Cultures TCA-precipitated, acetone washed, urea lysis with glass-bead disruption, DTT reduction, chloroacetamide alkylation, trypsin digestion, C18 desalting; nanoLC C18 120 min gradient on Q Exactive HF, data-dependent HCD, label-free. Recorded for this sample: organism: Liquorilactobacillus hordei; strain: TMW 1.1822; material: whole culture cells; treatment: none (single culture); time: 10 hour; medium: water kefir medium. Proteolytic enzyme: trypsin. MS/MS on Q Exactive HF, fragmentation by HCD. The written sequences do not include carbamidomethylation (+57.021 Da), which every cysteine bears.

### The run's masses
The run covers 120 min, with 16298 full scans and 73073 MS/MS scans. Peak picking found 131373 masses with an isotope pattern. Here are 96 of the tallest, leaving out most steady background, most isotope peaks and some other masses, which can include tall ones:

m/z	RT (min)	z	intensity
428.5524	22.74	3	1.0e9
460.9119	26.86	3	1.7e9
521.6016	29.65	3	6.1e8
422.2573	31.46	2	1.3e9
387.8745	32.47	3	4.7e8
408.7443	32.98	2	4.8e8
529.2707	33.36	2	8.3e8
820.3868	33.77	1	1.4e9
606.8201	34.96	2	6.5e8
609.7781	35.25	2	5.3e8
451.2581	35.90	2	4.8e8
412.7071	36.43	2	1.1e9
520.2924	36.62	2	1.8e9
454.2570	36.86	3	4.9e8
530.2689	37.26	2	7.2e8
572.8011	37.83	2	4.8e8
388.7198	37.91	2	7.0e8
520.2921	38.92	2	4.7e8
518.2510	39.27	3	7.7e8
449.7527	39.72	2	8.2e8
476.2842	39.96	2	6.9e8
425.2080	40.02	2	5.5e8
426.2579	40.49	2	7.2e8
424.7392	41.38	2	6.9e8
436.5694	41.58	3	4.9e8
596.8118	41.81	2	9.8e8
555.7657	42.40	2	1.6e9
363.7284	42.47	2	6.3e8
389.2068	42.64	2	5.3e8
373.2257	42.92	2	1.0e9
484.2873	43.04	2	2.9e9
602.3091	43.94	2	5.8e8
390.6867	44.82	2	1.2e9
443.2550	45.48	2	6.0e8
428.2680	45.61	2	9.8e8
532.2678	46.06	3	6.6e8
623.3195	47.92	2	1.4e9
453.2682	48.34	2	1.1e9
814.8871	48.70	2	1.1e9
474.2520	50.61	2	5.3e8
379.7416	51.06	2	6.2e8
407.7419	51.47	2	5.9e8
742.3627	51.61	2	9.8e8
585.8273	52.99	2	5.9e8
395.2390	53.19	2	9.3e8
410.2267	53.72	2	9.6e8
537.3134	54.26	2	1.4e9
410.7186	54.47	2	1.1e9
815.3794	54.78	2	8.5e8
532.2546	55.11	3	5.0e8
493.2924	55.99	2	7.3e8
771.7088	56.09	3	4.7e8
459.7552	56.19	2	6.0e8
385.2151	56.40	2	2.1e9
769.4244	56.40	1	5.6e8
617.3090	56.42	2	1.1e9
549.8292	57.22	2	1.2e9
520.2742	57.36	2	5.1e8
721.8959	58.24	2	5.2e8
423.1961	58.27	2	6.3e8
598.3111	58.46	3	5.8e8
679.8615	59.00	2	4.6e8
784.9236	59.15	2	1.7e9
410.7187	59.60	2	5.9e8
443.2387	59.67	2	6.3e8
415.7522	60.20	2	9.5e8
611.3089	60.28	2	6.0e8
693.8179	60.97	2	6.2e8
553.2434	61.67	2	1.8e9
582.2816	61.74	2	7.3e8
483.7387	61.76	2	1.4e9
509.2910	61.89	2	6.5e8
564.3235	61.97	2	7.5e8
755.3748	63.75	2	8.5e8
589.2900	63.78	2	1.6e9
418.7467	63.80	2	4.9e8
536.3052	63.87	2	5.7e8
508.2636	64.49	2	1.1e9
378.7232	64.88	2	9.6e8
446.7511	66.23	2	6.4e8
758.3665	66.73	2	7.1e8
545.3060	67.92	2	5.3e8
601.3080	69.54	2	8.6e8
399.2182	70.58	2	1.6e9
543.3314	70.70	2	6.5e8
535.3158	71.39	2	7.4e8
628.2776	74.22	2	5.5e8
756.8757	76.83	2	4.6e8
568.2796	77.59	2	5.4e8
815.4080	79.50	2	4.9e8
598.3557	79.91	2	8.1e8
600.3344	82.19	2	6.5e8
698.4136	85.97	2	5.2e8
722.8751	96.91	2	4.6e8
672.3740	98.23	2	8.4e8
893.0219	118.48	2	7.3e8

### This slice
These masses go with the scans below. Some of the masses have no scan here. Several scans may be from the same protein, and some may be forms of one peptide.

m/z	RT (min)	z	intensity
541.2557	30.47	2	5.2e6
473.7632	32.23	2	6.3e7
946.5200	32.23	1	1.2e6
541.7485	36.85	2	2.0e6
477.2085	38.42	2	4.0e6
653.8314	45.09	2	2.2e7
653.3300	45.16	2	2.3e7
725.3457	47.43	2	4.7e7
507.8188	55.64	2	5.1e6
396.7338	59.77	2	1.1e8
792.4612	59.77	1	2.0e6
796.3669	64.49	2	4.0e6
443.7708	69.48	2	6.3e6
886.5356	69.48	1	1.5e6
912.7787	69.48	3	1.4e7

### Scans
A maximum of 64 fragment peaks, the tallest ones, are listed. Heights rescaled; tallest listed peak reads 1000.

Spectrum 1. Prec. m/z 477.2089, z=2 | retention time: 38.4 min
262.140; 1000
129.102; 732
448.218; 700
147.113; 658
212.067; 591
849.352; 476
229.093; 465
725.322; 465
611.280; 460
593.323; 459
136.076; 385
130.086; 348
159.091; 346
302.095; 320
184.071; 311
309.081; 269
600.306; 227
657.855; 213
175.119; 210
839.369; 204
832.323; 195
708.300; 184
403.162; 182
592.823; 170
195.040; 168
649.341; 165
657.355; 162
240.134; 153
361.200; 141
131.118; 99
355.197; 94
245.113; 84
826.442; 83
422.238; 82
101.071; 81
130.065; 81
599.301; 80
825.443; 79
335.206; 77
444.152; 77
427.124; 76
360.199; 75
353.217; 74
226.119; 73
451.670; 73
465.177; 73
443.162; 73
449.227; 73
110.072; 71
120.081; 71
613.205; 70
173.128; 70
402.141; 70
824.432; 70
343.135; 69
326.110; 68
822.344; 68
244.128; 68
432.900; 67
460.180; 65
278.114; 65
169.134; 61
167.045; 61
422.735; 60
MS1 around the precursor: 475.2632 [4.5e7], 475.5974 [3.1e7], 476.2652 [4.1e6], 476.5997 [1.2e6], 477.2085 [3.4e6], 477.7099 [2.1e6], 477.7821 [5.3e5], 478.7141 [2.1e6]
Top hit: NNNYWDK
How sure: very high
From: Peptide ABC transporter substrate-binding protein (BSQ49_01060, A0A3S6QM83, Liquorilactobacillus hordei)
Fragment assignments:
262.140; 1000 = y2
129.102; 732 = y1-H2O
448.218; 700 = y3
147.113; 658 = y1
212.067; 591 = b2-NH3
849.352; 476 = ?
229.093; 465 = b2
725.322; 465 = y5
611.280; 460 = y4
593.323; 459 = ?
136.076; 385 = imm Y
130.086; 348 = y1-NH3
159.091; 346 = imm W
302.095; 320 = ?
184.071; 311 = ?
309.081; 269 = ?
600.306; 227 = ?
657.855; 213 = ?
175.119; 210 = ?
839.369; 204 = y6
832.323; 195 = ?
708.300; 184 = y5-NH3
403.162; 182 = ?
592.823; 170 = ?
195.040; 168 = ?
649.341; 165 = ?
657.355; 162 = ?
240.134; 153 = ?
361.200; 141 = ?
131.118; 99 = ?
355.197; 94 = ?
245.113; 84 = y2-NH3
826.442; 83 = ?
422.238; 82 = ?
101.071; 81 = ?
130.065; 81 = ?
599.301; 80 = ?
825.443; 79 = ?
335.206; 77 = ?
444.152; 77 = ?
427.124; 76 = ?
360.199; 75 = ?
353.217; 74 = ?
226.119; 73 = ?
451.670; 73 = ?
465.177; 73 = int. YWD
443.162; 73 = ?
449.227; 73 = ?
110.072; 71 = ?
120.081; 71 = ?
613.205; 70 = ?
173.128; 70 = ?
402.141; 70 = ?
824.432; 70 = ?
343.135; 69 = b3
326.110; 68 = b3-NH3
822.344; 68 = y6-NH3
244.128; 68 = y2-H2O
432.900; 67 = ?
460.180; 65 = ?
278.114; 65 = int. NY
169.134; 61 = ?
167.045; 61 = ?
422.735; 60 = ?

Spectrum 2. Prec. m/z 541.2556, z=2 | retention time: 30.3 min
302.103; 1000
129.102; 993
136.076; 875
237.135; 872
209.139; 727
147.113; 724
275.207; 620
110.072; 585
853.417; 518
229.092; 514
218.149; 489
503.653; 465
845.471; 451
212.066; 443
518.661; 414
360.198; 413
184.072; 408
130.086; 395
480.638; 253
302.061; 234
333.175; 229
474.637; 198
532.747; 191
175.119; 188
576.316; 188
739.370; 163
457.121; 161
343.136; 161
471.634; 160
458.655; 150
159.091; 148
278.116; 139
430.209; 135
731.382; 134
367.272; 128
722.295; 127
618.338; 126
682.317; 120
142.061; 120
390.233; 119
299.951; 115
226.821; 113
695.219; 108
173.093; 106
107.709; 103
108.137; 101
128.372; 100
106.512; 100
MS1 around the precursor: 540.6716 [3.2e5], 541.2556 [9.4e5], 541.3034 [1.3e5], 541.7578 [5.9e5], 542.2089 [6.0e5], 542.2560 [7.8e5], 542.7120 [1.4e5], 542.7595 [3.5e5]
Against scan 1, this peptide measures about 128.09 Da heavier. Shared peaks include scan 1's b2, b3 and y1. Shifted by that mass: that scan's y2 to 390.233 (y3 here), y3 to 576.316 (y4 here), y4 to 739.370 (y5 here), y5 to 853.417 (y6 here).
Top hit: NNNYWDKK
How sure: very high
From: Peptide ABC transporter substrate-binding protein (BSQ49_01060, A0A3S6QM83, Liquorilactobacillus hordei)
Fragment assignments:
302.103; 1000 = ?
129.102; 993 = y1-H2O
136.076; 875 = imm Y
237.135; 872 = ?
209.139; 727 = ?
147.113; 724 = y1
275.207; 620 = y2
110.072; 585 = ?
853.417; 518 = y6
229.092; 514 = b2
218.149; 489 = ?
503.653; 465 = ?
845.471; 451 = ?
212.066; 443 = b2-NH3
518.661; 414 = ?
360.198; 413 = ?
184.072; 408 = ?
130.086; 395 = y1-NH3
480.638; 253 = ?
302.061; 234 = ?
333.175; 229 = ?
474.637; 198 = ?
532.747; 191 = precursor-NH3++
175.119; 188 = ?
576.316; 188 = y4
739.370; 163 = y5
457.121; 161 = ?
343.136; 161 = b3
471.634; 160 = ?
458.655; 150 = ?
159.091; 148 = imm W
278.116; 139 = ?
430.209; 135 = int. WDK
731.382; 134 = ?
367.272; 128 = ?
722.295; 127 = ?
618.338; 126 = ?
682.317; 120 = ?
142.061; 120 = ?
390.233; 119 = y3
299.951; 115 = ?
226.821; 113 = ?
695.219; 108 = ?
173.093; 106 = ?
107.709; 103 = ?
108.137; 101 = ?
128.372; 100 = ?
106.512; 100 = ?

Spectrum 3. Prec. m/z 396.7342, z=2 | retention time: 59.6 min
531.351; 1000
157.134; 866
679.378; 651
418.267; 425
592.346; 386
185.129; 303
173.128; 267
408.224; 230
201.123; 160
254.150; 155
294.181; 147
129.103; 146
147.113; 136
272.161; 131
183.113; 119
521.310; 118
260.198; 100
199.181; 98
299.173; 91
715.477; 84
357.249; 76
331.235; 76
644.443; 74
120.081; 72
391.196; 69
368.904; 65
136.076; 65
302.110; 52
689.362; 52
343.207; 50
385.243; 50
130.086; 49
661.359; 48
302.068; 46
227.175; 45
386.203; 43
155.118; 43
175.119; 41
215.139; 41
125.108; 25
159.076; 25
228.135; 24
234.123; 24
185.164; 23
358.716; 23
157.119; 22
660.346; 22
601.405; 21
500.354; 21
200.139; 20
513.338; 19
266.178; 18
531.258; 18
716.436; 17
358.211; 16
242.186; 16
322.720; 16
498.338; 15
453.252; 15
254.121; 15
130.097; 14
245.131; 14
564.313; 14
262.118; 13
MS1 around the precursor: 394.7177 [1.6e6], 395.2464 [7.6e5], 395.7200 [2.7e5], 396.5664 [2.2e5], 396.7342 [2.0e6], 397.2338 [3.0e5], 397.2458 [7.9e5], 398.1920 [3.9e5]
Top hit: LSAINFK
How sure: very high
From: Peptide ABC transporter substrate-binding protein (BSQ49_01060, A0A3S6QM83, Liquorilactobacillus hordei)
Fragment assignments:
531.351; 1000 = ?
157.134; 866 = ?
679.378; 651 = y6
418.267; 425 = ?
592.346; 386 = y5
185.129; 303 = ?
173.128; 267 = a2
408.224; 230 = y3
201.123; 160 = b2
254.150; 155 = b3-H2O
294.181; 147 = y2
129.103; 146 = y1-H2O
147.113; 136 = y1
272.161; 131 = b3
183.113; 119 = b2-H2O
521.310; 118 = y4
260.198; 100 = ?
199.181; 98 = ?
299.173; 91 = int. AIN
715.477; 84 = ?
357.249; 76 = a4
331.235; 76 = ?
644.443; 74 = ?
120.081; 72 = imm F
391.196; 69 = y3-NH3
368.904; 65 = ?
136.076; 65 = ?
302.110; 52 = ?
689.362; 52 = ?
343.207; 50 = ?
385.243; 50 = b4
130.086; 49 = y1-NH3
661.359; 48 = ?
302.068; 46 = ?
227.175; 45 = ?
386.203; 43 = int. SAIN
155.118; 43 = ?
175.119; 41 = ?
215.139; 41 = ?
125.108; 25 = ?
159.076; 25 = ?
228.135; 24 = ?
234.123; 24 = ?
185.164; 23 = ?
358.716; 23 = ?
157.119; 22 = ?
660.346; 22 = ?
601.405; 21 = ?
500.354; 21 = ?
200.139; 20 = ?
513.338; 19 = ?
266.178; 18 = ?
531.258; 18 = ?
716.436; 17 = ?
358.211; 16 = ?
242.186; 16 = ?
322.720; 16 = ?
498.338; 15 = ?
453.252; 15 = ?
254.121; 15 = ?
130.097; 14 = ?
245.131; 14 = ?
564.313; 14 = ?
262.118; 13 = ?

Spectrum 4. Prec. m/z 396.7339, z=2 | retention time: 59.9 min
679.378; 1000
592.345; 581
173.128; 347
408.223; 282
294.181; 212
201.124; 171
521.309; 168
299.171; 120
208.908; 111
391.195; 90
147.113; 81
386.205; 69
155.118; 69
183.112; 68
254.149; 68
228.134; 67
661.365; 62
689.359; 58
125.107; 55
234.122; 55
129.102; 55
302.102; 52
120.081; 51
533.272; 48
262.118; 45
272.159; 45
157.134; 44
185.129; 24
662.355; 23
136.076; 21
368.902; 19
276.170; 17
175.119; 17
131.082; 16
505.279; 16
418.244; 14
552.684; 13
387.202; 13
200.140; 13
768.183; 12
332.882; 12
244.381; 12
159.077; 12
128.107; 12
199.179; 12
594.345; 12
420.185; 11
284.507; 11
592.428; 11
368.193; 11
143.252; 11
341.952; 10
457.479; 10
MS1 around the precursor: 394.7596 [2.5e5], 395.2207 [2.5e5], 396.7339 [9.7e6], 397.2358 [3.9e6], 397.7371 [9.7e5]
Same precursor as scan 3 and at about the same time. Shared peaks include scan 3's b2, b3, y1, y2, y3, y4, y5 and y6.
Top hit: LSAINFK
How sure: very high
From: Peptide ABC transporter substrate-binding protein (BSQ49_01060, A0A3S6QM83, Liquorilactobacillus hordei)
Fragment assignments:
679.378; 1000 = y6
592.345; 581 = y5
173.128; 347 = a2
408.223; 282 = y3
294.181; 212 = y2
201.124; 171 = b2
521.309; 168 = y4
299.171; 120 = int. AIN
208.908; 111 = ?
391.195; 90 = y3-NH3
147.113; 81 = y1
386.205; 69 = int. SAIN
155.118; 69 = ?
183.112; 68 = b2-H2O
254.149; 68 = b3-H2O
228.134; 67 = int. IN
661.365; 62 = y6-H2O
689.359; 58 = ?
125.107; 55 = ?
234.122; 55 = int. NF-CO
129.102; 55 = y1-H2O
302.102; 52 = ?
120.081; 51 = imm F
533.272; 48 = ?
262.118; 45 = int. NF
272.159; 45 = b3
157.134; 44 = int. AI-CO
185.129; 24 = int. AI
662.355; 23 = y6-NH3
136.076; 21 = ?
368.902; 19 = ?
276.170; 17 = y2-H2O
175.119; 17 = ?
131.082; 16 = int. SA-CO
505.279; 16 = ?
418.244; 14 = ?
552.684; 13 = ?
387.202; 13 = ?
200.140; 13 = int. IN-CO
768.183; 12 = ?
332.882; 12 = ?
244.381; 12 = ?
159.077; 12 = int. SA
128.107; 12 = ?
199.179; 12 = ?
594.345; 12 = ?
420.185; 11 = ?
284.507; 11 = ?
592.428; 11 = ?
368.193; 11 = ?
143.252; 11 = ?
341.952; 10 = ?
457.479; 10 = ?

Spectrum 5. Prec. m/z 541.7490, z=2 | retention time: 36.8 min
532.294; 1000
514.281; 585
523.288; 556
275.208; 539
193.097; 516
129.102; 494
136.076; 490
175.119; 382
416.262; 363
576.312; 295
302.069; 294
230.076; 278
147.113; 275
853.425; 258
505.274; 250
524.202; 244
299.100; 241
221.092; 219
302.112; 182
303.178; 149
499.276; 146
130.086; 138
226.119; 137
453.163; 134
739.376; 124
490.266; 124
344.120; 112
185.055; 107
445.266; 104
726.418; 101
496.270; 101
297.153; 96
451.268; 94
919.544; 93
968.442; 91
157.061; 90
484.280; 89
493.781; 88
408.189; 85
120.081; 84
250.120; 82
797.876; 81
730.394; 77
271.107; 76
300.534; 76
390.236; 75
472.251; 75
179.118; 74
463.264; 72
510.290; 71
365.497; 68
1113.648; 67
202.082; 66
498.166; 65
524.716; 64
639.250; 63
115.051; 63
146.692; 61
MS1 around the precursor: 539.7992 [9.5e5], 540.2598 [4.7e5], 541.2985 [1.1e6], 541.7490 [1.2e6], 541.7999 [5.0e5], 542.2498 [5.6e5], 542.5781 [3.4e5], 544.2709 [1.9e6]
Relative to scan 2, the neutral mass is about 0.99 Da heavier. Recurring here: scan 2's y1, y2, y3, y4, y5 and y6. Shifted by that mass: that scan's b2 to 230.076, b3 to 344.120.
Top hit: NN(deam)NYWDKK
How sure: high
Alternatives: N(deam)NNYWDKK [very low]
From: Peptide ABC transporter substrate-binding protein (BSQ49_01060, A0A3S6QM83, Liquorilactobacillus hordei)
Fragment assignments, assuming the first:
532.294; 1000 = ?
514.281; 585 = ?
523.288; 556 = ?
275.208; 539 = y2
193.097; 516 = ?
129.102; 494 = y1-H2O
136.076; 490 = imm Y
175.119; 382 = ?
416.262; 363 = ?
576.312; 295 = y4
302.069; 294 = ?
230.076; 278 = b2
147.113; 275 = y1
853.425; 258 = y6
505.274; 250 = ?
524.202; 244 = ?
299.100; 241 = ?
221.092; 219 = ?
302.112; 182 = ?
303.178; 149 = ?
499.276; 146 = ?
130.086; 138 = y1-NH3
226.119; 137 = ?
453.163; 134 = ?
739.376; 124 = y5
490.266; 124 = ?
344.120; 112 = b3
185.055; 107 = ?
445.266; 104 = ?
726.418; 101 = ?
496.270; 101 = ?
297.153; 96 = ?
451.268; 94 = ?
919.544; 93 = ?
968.442; 91 = y7
157.061; 90 = ?
484.280; 89 = ?
493.781; 88 = ?
408.189; 85 = ?
120.081; 84 = ?
250.120; 82 = ?
797.876; 81 = ?
730.394; 77 = ?
271.107; 76 = ?
300.534; 76 = ?
390.236; 75 = y3
472.251; 75 = ?
179.118; 74 = ?
463.264; 72 = ?
510.290; 71 = ?
365.497; 68 = ?
1113.648; 67 = ?
202.082; 66 = a2
498.166; 65 = ?
524.716; 64 = ?
639.250; 63 = ?
115.051; 63 = ?
146.692; 61 = ?

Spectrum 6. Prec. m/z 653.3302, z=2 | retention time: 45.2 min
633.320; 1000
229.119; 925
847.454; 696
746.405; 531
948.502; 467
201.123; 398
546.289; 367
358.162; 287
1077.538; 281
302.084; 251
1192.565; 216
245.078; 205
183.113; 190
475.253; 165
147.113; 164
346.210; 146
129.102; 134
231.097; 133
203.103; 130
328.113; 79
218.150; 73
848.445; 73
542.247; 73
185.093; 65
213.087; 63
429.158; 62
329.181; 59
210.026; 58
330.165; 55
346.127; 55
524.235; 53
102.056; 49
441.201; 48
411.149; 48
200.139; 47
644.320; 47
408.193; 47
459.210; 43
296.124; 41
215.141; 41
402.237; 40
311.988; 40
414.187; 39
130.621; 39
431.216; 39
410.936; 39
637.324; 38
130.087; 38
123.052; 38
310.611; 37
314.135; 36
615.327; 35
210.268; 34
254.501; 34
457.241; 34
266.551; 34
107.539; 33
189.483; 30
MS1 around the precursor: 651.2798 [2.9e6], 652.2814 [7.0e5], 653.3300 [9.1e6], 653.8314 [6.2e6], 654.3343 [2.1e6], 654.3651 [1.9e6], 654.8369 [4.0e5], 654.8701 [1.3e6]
Top hit: LDETTLSAEQAK
How sure: very high
From: Peptide ABC transporter substrate-binding protein (BSQ49_01060, A0A3S6QM83, Liquorilactobacillus hordei)
Fragment assignments:
633.320; 1000 = y6
229.119; 925 = b2
847.454; 696 = y8
746.405; 531 = y7
948.502; 467 = y9
201.123; 398 = a2
546.289; 367 = y5
358.162; 287 = b3
1077.538; 281 = y10
302.084; 251 = ?
1192.565; 216 = y11
245.078; 205 = int. DE
183.113; 190 = ?
475.253; 165 = y4
147.113; 164 = y1
346.210; 146 = y3
129.102; 134 = y1-H2O
231.097; 133 = int. ET
203.103; 130 = int. TT
328.113; 79 = int. DET-H2O
218.150; 73 = y2
848.445; 73 = ?
542.247; 73 = b5-H2O
185.093; 65 = int. TT-H2O
213.087; 63 = int. ET-H2O
429.158; 62 = ?
329.181; 59 = y3-NH3
210.026; 58 = ?
330.165; 55 = a3
346.127; 55 = int. DET
524.235; 53 = ?
102.056; 49 = imm E
441.201; 48 = b4-H2O
411.149; 48 = ?
200.139; 47 = y2-H2O
644.320; 47 = precursor-H2O++
408.193; 47 = ?
459.210; 43 = b4
296.124; 41 = ?
215.141; 41 = int. TL
402.237; 40 = ?
311.988; 40 = ?
414.187; 39 = ?
130.621; 39 = ?
431.216; 39 = a4
410.936; 39 = ?
637.324; 38 = ?
130.087; 38 = y1-NH3
123.052; 38 = ?
310.611; 37 = ?
314.135; 36 = ?
615.327; 35 = ?
210.268; 34 = ?
254.501; 34 = ?
457.241; 34 = y4-H2O
266.551; 34 = ?
107.539; 33 = ?
189.483; 30 = ?

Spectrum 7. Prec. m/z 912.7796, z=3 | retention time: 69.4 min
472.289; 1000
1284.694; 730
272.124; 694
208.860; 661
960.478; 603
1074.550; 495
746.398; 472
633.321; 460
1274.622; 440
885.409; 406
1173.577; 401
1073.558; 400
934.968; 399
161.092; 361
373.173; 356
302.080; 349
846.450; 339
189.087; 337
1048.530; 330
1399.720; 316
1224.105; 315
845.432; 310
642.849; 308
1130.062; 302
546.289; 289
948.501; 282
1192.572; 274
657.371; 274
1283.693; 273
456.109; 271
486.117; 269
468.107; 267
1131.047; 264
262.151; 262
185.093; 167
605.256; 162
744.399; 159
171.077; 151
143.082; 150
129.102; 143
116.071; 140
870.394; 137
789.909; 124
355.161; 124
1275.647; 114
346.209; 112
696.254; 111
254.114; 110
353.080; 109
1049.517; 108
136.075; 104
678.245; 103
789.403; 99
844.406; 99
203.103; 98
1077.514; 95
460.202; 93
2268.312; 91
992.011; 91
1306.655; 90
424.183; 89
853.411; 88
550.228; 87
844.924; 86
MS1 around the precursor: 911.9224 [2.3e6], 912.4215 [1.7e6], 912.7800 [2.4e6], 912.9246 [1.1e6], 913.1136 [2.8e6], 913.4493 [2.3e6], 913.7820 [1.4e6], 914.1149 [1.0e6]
Against scan 6, this peptide measures about 1430.67 Da heavier. Recurring here: that scan's y3, y5, y6, y7, y9 and y11.
Top hit: STTTSYNLYQSGKLDETTLSAEQAK
How sure: very high
From: Peptide ABC transporter substrate-binding protein (BSQ49_01060, A0A3S6QM83, Liquorilactobacillus hordei)
Fragment assignments:
472.289; 1000 = ?
1284.694; 730 = ?
272.124; 694 = b3-H2O
208.860; 661 = ?
960.478; 603 = ?
1074.550; 495 = ?
746.398; 472 = y7
633.321; 460 = y6
1274.622; 440 = y23++
885.409; 406 = ?
1173.577; 401 = y21++
1073.558; 400 = ?
934.968; 399 = y17++
161.092; 361 = a2
373.173; 356 = b4-H2O
302.080; 349 = ?
846.450; 339 = ?
189.087; 337 = b2
1048.530; 330 = y19++
1399.720; 316 = ?
1224.105; 315 = y22++
845.432; 310 = ?
642.849; 308 = ?
1130.062; 302 = y20++
546.289; 289 = y5
948.501; 282 = y9
1192.572; 274 = y11
657.371; 274 = ?
1283.693; 273 = ?
456.109; 271 = ?
486.117; 269 = ?
468.107; 267 = ?
1131.047; 264 = ?
262.151; 262 = ?
185.093; 167 = ?
605.256; 162 = ?
744.399; 159 = ?
171.077; 151 = b2-H2O
143.082; 150 = ?
129.102; 143 = y1-H2O
116.071; 140 = ?
870.394; 137 = ?
789.909; 124 = y15++ M+1
355.161; 124 = ?
1275.647; 114 = ?
346.209; 112 = y3
696.254; 111 = ?
254.114; 110 = ?
353.080; 109 = ?
1049.517; 108 = ?
136.075; 104 = imm Y
678.245; 103 = ?
789.403; 99 = y15++
844.406; 99 = ?
203.103; 98 = ?
1077.514; 95 = ?
460.202; 93 = b5-H2O
2268.312; 91 = ?
992.011; 91 = ?
1306.655; 90 = ?
424.183; 89 = ?
853.411; 88 = ?
550.228; 87 = ?
844.924; 86 = y16-NH3++

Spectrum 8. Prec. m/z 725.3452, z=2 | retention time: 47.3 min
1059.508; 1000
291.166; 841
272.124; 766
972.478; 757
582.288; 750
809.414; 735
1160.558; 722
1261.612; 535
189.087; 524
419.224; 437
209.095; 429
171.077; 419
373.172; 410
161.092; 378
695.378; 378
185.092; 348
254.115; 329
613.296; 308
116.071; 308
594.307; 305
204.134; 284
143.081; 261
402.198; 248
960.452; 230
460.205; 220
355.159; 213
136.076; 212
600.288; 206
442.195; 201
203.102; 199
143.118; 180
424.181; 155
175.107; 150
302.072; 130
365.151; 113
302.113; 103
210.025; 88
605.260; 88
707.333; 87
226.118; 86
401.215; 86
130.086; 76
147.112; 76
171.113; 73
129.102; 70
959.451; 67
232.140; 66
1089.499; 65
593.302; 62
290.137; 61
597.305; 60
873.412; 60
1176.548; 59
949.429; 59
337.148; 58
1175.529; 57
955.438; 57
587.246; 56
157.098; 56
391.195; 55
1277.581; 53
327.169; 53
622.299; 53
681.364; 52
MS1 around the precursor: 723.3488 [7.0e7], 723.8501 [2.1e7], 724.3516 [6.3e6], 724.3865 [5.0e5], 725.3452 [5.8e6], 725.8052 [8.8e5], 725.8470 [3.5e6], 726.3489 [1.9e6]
Top hit: STTTSYNLYQSGK
How sure: very high
From: Peptide ABC transporter substrate-binding protein (BSQ49_01060, A0A3S6QM83, Liquorilactobacillus hordei)
Fragment assignments:
1059.508; 1000 = y9
291.166; 841 = y3
272.124; 766 = b3-H2O
972.478; 757 = y8
582.288; 750 = y5
809.414; 735 = y7
1160.558; 722 = y10
1261.612; 535 = y11
189.087; 524 = b2
419.224; 437 = y4
209.095; 429 = ?
171.077; 419 = b2-H2O
373.172; 410 = b4-H2O
161.092; 378 = a2
695.378; 378 = y6
185.092; 348 = int. TT-H2O
254.115; 329 = ?
613.296; 308 = ?
116.071; 308 = ?
594.307; 305 = ?
204.134; 284 = y2
143.081; 261 = ?
402.198; 248 = y4-NH3
960.452; 230 = ?
460.205; 220 = b5-H2O
355.159; 213 = ?
136.076; 212 = imm Y
600.288; 206 = ?
442.195; 201 = ?
203.102; 199 = int. TT
143.118; 180 = ?
424.181; 155 = ?
175.107; 150 = int. TT-CO
302.072; 130 = ?
365.151; 113 = ?
302.113; 103 = ?
210.025; 88 = ?
605.260; 88 = ?
707.333; 87 = ?
226.118; 86 = ?
401.215; 86 = y4-H2O
130.086; 76 = y1-NH3
147.112; 76 = y1
171.113; 73 = ?
129.102; 70 = y1-H2O
959.451; 67 = ?
232.140; 66 = ?
1089.499; 65 = ?
593.302; 62 = ?
290.137; 61 = b3
597.305; 60 = ?
873.412; 60 = ?
1176.548; 59 = ?
949.429; 59 = ?
337.148; 58 = ?
1175.529; 57 = ?
955.438; 57 = ?
587.246; 56 = ?
157.098; 56 = ?
391.195; 55 = int. YNL
1277.581; 53 = ?
327.169; 53 = ?
622.299; 53 = y11-H2O++
681.364; 52 = ?

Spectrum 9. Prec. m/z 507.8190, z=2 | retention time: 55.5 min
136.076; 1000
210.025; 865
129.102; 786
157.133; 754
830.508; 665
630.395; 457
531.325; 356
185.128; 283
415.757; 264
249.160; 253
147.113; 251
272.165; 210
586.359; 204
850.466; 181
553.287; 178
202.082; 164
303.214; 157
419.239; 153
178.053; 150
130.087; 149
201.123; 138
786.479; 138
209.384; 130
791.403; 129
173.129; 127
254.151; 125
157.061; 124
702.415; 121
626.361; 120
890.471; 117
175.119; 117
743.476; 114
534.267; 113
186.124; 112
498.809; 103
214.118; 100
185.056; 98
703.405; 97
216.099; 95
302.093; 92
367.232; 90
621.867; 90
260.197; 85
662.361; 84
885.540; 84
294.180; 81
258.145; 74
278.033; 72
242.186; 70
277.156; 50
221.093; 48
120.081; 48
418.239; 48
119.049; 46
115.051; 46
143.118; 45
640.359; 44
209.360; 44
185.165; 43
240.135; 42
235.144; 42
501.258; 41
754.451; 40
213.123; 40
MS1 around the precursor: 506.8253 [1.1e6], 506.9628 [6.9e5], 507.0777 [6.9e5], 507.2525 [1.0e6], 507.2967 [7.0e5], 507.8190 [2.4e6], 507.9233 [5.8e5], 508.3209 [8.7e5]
Top hit: AISLVIDRK
How sure: very high
From: Peptide ABC transporter substrate-binding protein (BSQ49_01060, A0A3S6QM83, Liquorilactobacillus hordei)
Fragment assignments:
136.076; 1000 = ?
210.025; 865 = ?
129.102; 786 = y1-H2O
157.133; 754 = a2
830.508; 665 = y7
630.395; 457 = y5
531.325; 356 = y4
185.128; 283 = b2
415.757; 264 = y7++
249.160; 253 = ?
147.113; 251 = y1
272.165; 210 = ?
586.359; 204 = ?
850.466; 181 = ?
553.287; 178 = ?
202.082; 164 = ?
303.214; 157 = y2
419.239; 153 = ?
178.053; 150 = ?
130.087; 149 = y1-NH3
201.123; 138 = ?
786.479; 138 = ?
209.384; 130 = ?
791.403; 129 = ?
173.129; 127 = ?
254.151; 125 = b3-H2O
157.061; 124 = ?
702.415; 121 = ?
626.361; 120 = ?
890.471; 117 = ?
175.119; 117 = ?
743.476; 114 = y6
534.267; 113 = ?
186.124; 112 = ?
498.809; 103 = precursor-H2O++
214.118; 100 = ?
185.056; 98 = ?
703.405; 97 = ?
216.099; 95 = ?
302.093; 92 = ?
367.232; 90 = b4-H2O
621.867; 90 = ?
260.197; 85 = ?
662.361; 84 = ?
885.540; 84 = ?
294.180; 81 = ?
258.145; 74 = ?
278.033; 72 = ?
242.186; 70 = ?
277.156; 50 = ?
221.093; 48 = ?
120.081; 48 = ?
418.239; 48 = y3
119.049; 46 = ?
115.051; 46 = ?
143.118; 45 = ?
640.359; 44 = ?
209.360; 44 = ?
185.165; 43 = ?
240.135; 42 = ?
235.144; 42 = ?
501.258; 41 = ?
754.451; 40 = ?
213.123; 40 = ?
Another precursor seems to contribute: SNNVSQVEKDFPR, charge 3, m/z 507.25; its peaks: 175.119 = y1, 202.082 = b2, 419.239 = y3, 534.267 = y4, 662.361 = y5, 791.403 = y6, 890.471 = y7

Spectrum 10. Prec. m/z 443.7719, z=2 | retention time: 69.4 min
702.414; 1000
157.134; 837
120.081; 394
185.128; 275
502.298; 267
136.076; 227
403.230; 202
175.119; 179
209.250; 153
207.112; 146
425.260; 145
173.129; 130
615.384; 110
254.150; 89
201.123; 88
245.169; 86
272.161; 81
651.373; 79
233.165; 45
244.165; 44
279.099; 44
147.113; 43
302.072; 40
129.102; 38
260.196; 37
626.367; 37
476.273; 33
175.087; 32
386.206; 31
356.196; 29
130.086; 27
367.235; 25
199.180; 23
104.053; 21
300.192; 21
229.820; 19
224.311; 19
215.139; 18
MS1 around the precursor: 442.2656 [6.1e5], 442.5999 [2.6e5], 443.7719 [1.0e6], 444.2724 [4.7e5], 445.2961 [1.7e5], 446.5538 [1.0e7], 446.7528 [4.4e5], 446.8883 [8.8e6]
Against scan 9, the neutral mass is about 128.09 Da lighter. Shared peaks include scan 9's b2. Shifted by that mass: scan 9's y2 to 175.119 (y1 here), y4 to 403.230 (y3 here), y5 to 502.298 (y4 here), y6 to 615.384 (y5 here), y7 to 702.414 (y6 here).
Top hit: AISLVIDR
How sure: very high
From: Peptide ABC transporter substrate-binding protein (BSQ49_01060, A0A3S6QM83, Liquorilactobacillus hordei)
Fragment assignments:
702.414; 1000 = y6
157.134; 837 = a2
120.081; 394 = ?
185.128; 275 = b2
502.298; 267 = y4
136.076; 227 = ?
403.230; 202 = y3
175.119; 179 = y1
209.250; 153 = ?
207.112; 146 = ?
425.260; 145 = ?
173.129; 130 = int. IS-CO
615.384; 110 = y5
254.150; 89 = b3-H2O
201.123; 88 = int. IS
245.169; 86 = ?
272.161; 81 = b3
651.373; 79 = ?
233.165; 45 = ?
244.165; 44 = a3
279.099; 44 = ?
147.113; 43 = ?
302.072; 40 = ?
129.102; 38 = ?
260.196; 37 = ?
626.367; 37 = ?
476.273; 33 = ?
175.087; 32 = ?
386.206; 31 = y3-NH3
356.196; 29 = ?
130.086; 27 = ?
367.235; 25 = b4-H2O
199.180; 23 = ?
104.053; 21 = ?
300.192; 21 = int. SLV
229.820; 19 = ?
224.311; 19 = ?
215.139; 18 = ?

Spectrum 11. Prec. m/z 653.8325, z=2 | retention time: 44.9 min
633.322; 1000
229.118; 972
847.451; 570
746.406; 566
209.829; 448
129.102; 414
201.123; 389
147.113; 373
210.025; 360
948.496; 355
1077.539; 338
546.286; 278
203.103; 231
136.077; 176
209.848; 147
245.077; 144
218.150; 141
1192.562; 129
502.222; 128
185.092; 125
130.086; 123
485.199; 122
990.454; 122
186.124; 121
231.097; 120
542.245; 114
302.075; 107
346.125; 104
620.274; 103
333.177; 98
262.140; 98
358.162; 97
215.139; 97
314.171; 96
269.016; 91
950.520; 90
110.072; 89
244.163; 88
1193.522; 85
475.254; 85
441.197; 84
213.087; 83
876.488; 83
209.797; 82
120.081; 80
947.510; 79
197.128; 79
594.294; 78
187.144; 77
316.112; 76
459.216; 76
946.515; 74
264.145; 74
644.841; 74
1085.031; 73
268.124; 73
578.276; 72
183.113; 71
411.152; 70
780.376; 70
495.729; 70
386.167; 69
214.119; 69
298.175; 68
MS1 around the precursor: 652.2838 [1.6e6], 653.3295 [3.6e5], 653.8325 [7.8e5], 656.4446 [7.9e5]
Top hit: LDETTLSAEQAK picked at isotope +1
How sure: very high
From: Peptide ABC transporter substrate-binding protein (BSQ49_01060, A0A3S6QM83, Liquorilactobacillus hordei)
Fragment assignments:
633.322; 1000 = y6
229.118; 972 = b2
847.451; 570 = y8
746.406; 566 = y7
209.829; 448 = ?
129.102; 414 = y1-H2O
201.123; 389 = a2
147.113; 373 = y1
210.025; 360 = ?
948.496; 355 = y9
1077.539; 338 = y10
546.286; 278 = y5
203.103; 231 = int. TT
136.077; 176 = ?
209.848; 147 = ?
245.077; 144 = int. DE
218.150; 141 = y2
1192.562; 129 = y11
502.222; 128 = ?
185.092; 125 = int. TT-H2O
130.086; 123 = y1-NH3
485.199; 122 = ?
990.454; 122 = ?
186.124; 121 = ?
231.097; 120 = int. ET
542.245; 114 = b5-H2O
302.075; 107 = ?
346.125; 104 = int. DET
620.274; 103 = ?
333.177; 98 = ?
262.140; 98 = ?
358.162; 97 = b3
215.139; 97 = int. TL
314.171; 96 = ?
269.016; 91 = ?
950.520; 90 = ?
110.072; 89 = ?
244.163; 88 = ?
1193.522; 85 = ?
475.254; 85 = y4
441.197; 84 = b4-H2O
213.087; 83 = int. ET-H2O
876.488; 83 = ?
209.797; 82 = ?
120.081; 80 = ?
947.510; 79 = ?
197.128; 79 = int. TL-H2O
594.294; 78 = ?
187.144; 77 = int. TL-CO
316.112; 76 = ?
459.216; 76 = b4
946.515; 74 = ?
264.145; 74 = ?
644.841; 74 = ?
1085.031; 73 = ?
268.124; 73 = ?
578.276; 72 = ?
183.113; 71 = ?
411.152; 70 = ?
780.376; 70 = ?
495.729; 70 = ?
386.167; 69 = ?
214.119; 69 = ?
298.175; 68 = ?

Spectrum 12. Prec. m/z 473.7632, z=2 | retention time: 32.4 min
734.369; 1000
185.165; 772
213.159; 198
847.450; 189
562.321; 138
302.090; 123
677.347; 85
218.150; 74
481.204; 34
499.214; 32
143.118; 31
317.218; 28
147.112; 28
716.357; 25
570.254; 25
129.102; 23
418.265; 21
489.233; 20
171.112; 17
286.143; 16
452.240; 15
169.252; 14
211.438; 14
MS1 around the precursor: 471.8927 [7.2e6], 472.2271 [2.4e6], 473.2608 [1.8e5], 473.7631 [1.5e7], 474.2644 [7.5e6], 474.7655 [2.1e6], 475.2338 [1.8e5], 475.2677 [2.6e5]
Top hit: VLGDGSTVAK
How sure: very high
From: Peptide ABC transporter substrate-binding protein (BSQ49_01060, A0A3S6QM83, Liquorilactobacillus hordei)
Fragment assignments:
734.369; 1000 = y8
185.165; 772 = a2
213.159; 198 = b2
847.450; 189 = y9
562.321; 138 = y6
302.090; 123 = ?
677.347; 85 = y7
218.150; 74 = y2
481.204; 34 = ?
499.214; 32 = ?
143.118; 31 = int. LG-CO
317.218; 28 = y3
147.112; 28 = y1
716.357; 25 = y8-H2O
570.254; 25 = ?
129.102; 23 = y1-H2O
418.265; 21 = y4
489.233; 20 = ?
171.112; 17 = int. LG
286.143; 16 = ?
452.240; 15 = ?
169.252; 14 = ?
211.438; 14 = ?

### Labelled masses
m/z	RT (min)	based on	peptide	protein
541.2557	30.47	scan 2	NNNYWDKK	Peptide ABC transporter substrate-binding protein (A0A3S6QM83)
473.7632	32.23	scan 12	VLGDGSTVAK	Peptide ABC transporter substrate-binding protein (A0A3S6QM83)
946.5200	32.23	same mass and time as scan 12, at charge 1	VLGDGSTVAK	Peptide ABC transporter substrate-binding protein (A0A3S6QM83)
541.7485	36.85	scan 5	NN(deam)NYWDKK (site uncertain)	Peptide ABC transporter substrate-binding protein (A0A3S6QM83)
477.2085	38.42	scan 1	NNNYWDK	Peptide ABC transporter substrate-binding protein (A0A3S6QM83)
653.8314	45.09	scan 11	LDETTLSAEQAK picked at isotope +1	Peptide ABC transporter substrate-binding protein (A0A3S6QM83)
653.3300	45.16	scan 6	LDETTLSAEQAK	Peptide ABC transporter substrate-binding protein (A0A3S6QM83)
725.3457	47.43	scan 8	STTTSYNLYQSGK	Peptide ABC transporter substrate-binding protein (A0A3S6QM83)
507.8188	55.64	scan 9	AISLVIDRK	Peptide ABC transporter substrate-binding protein (A0A3S6QM83)
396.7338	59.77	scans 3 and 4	LSAINFK	Peptide ABC transporter substrate-binding protein (A0A3S6QM83)
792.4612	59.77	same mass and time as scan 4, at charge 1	LSAINFK	Peptide ABC transporter substrate-binding protein (A0A3S6QM83)
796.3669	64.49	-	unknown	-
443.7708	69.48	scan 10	AISLVIDR	Peptide ABC transporter substrate-binding protein (A0A3S6QM83)
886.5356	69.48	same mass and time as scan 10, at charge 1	AISLVIDR	Peptide ABC transporter substrate-binding protein (A0A3S6QM83)
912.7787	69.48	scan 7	STTTSYNLYQSGKLDETTLSAEQAK	Peptide ABC transporter substrate-binding protein (A0A3S6QM83)

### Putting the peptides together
- Scans 1, 2, 3, 4, 5, 6, 7, 8, 9, 10, 11 and 12: 9 peptides of Peptide ABC transporter substrate-binding protein (BSQ49_01060, A0A3S6QM83, Liquorilactobacillus hordei). These scans cover residues 229-236, 240-246, 250-274, 310-318 and 324-333 of its 541 residues.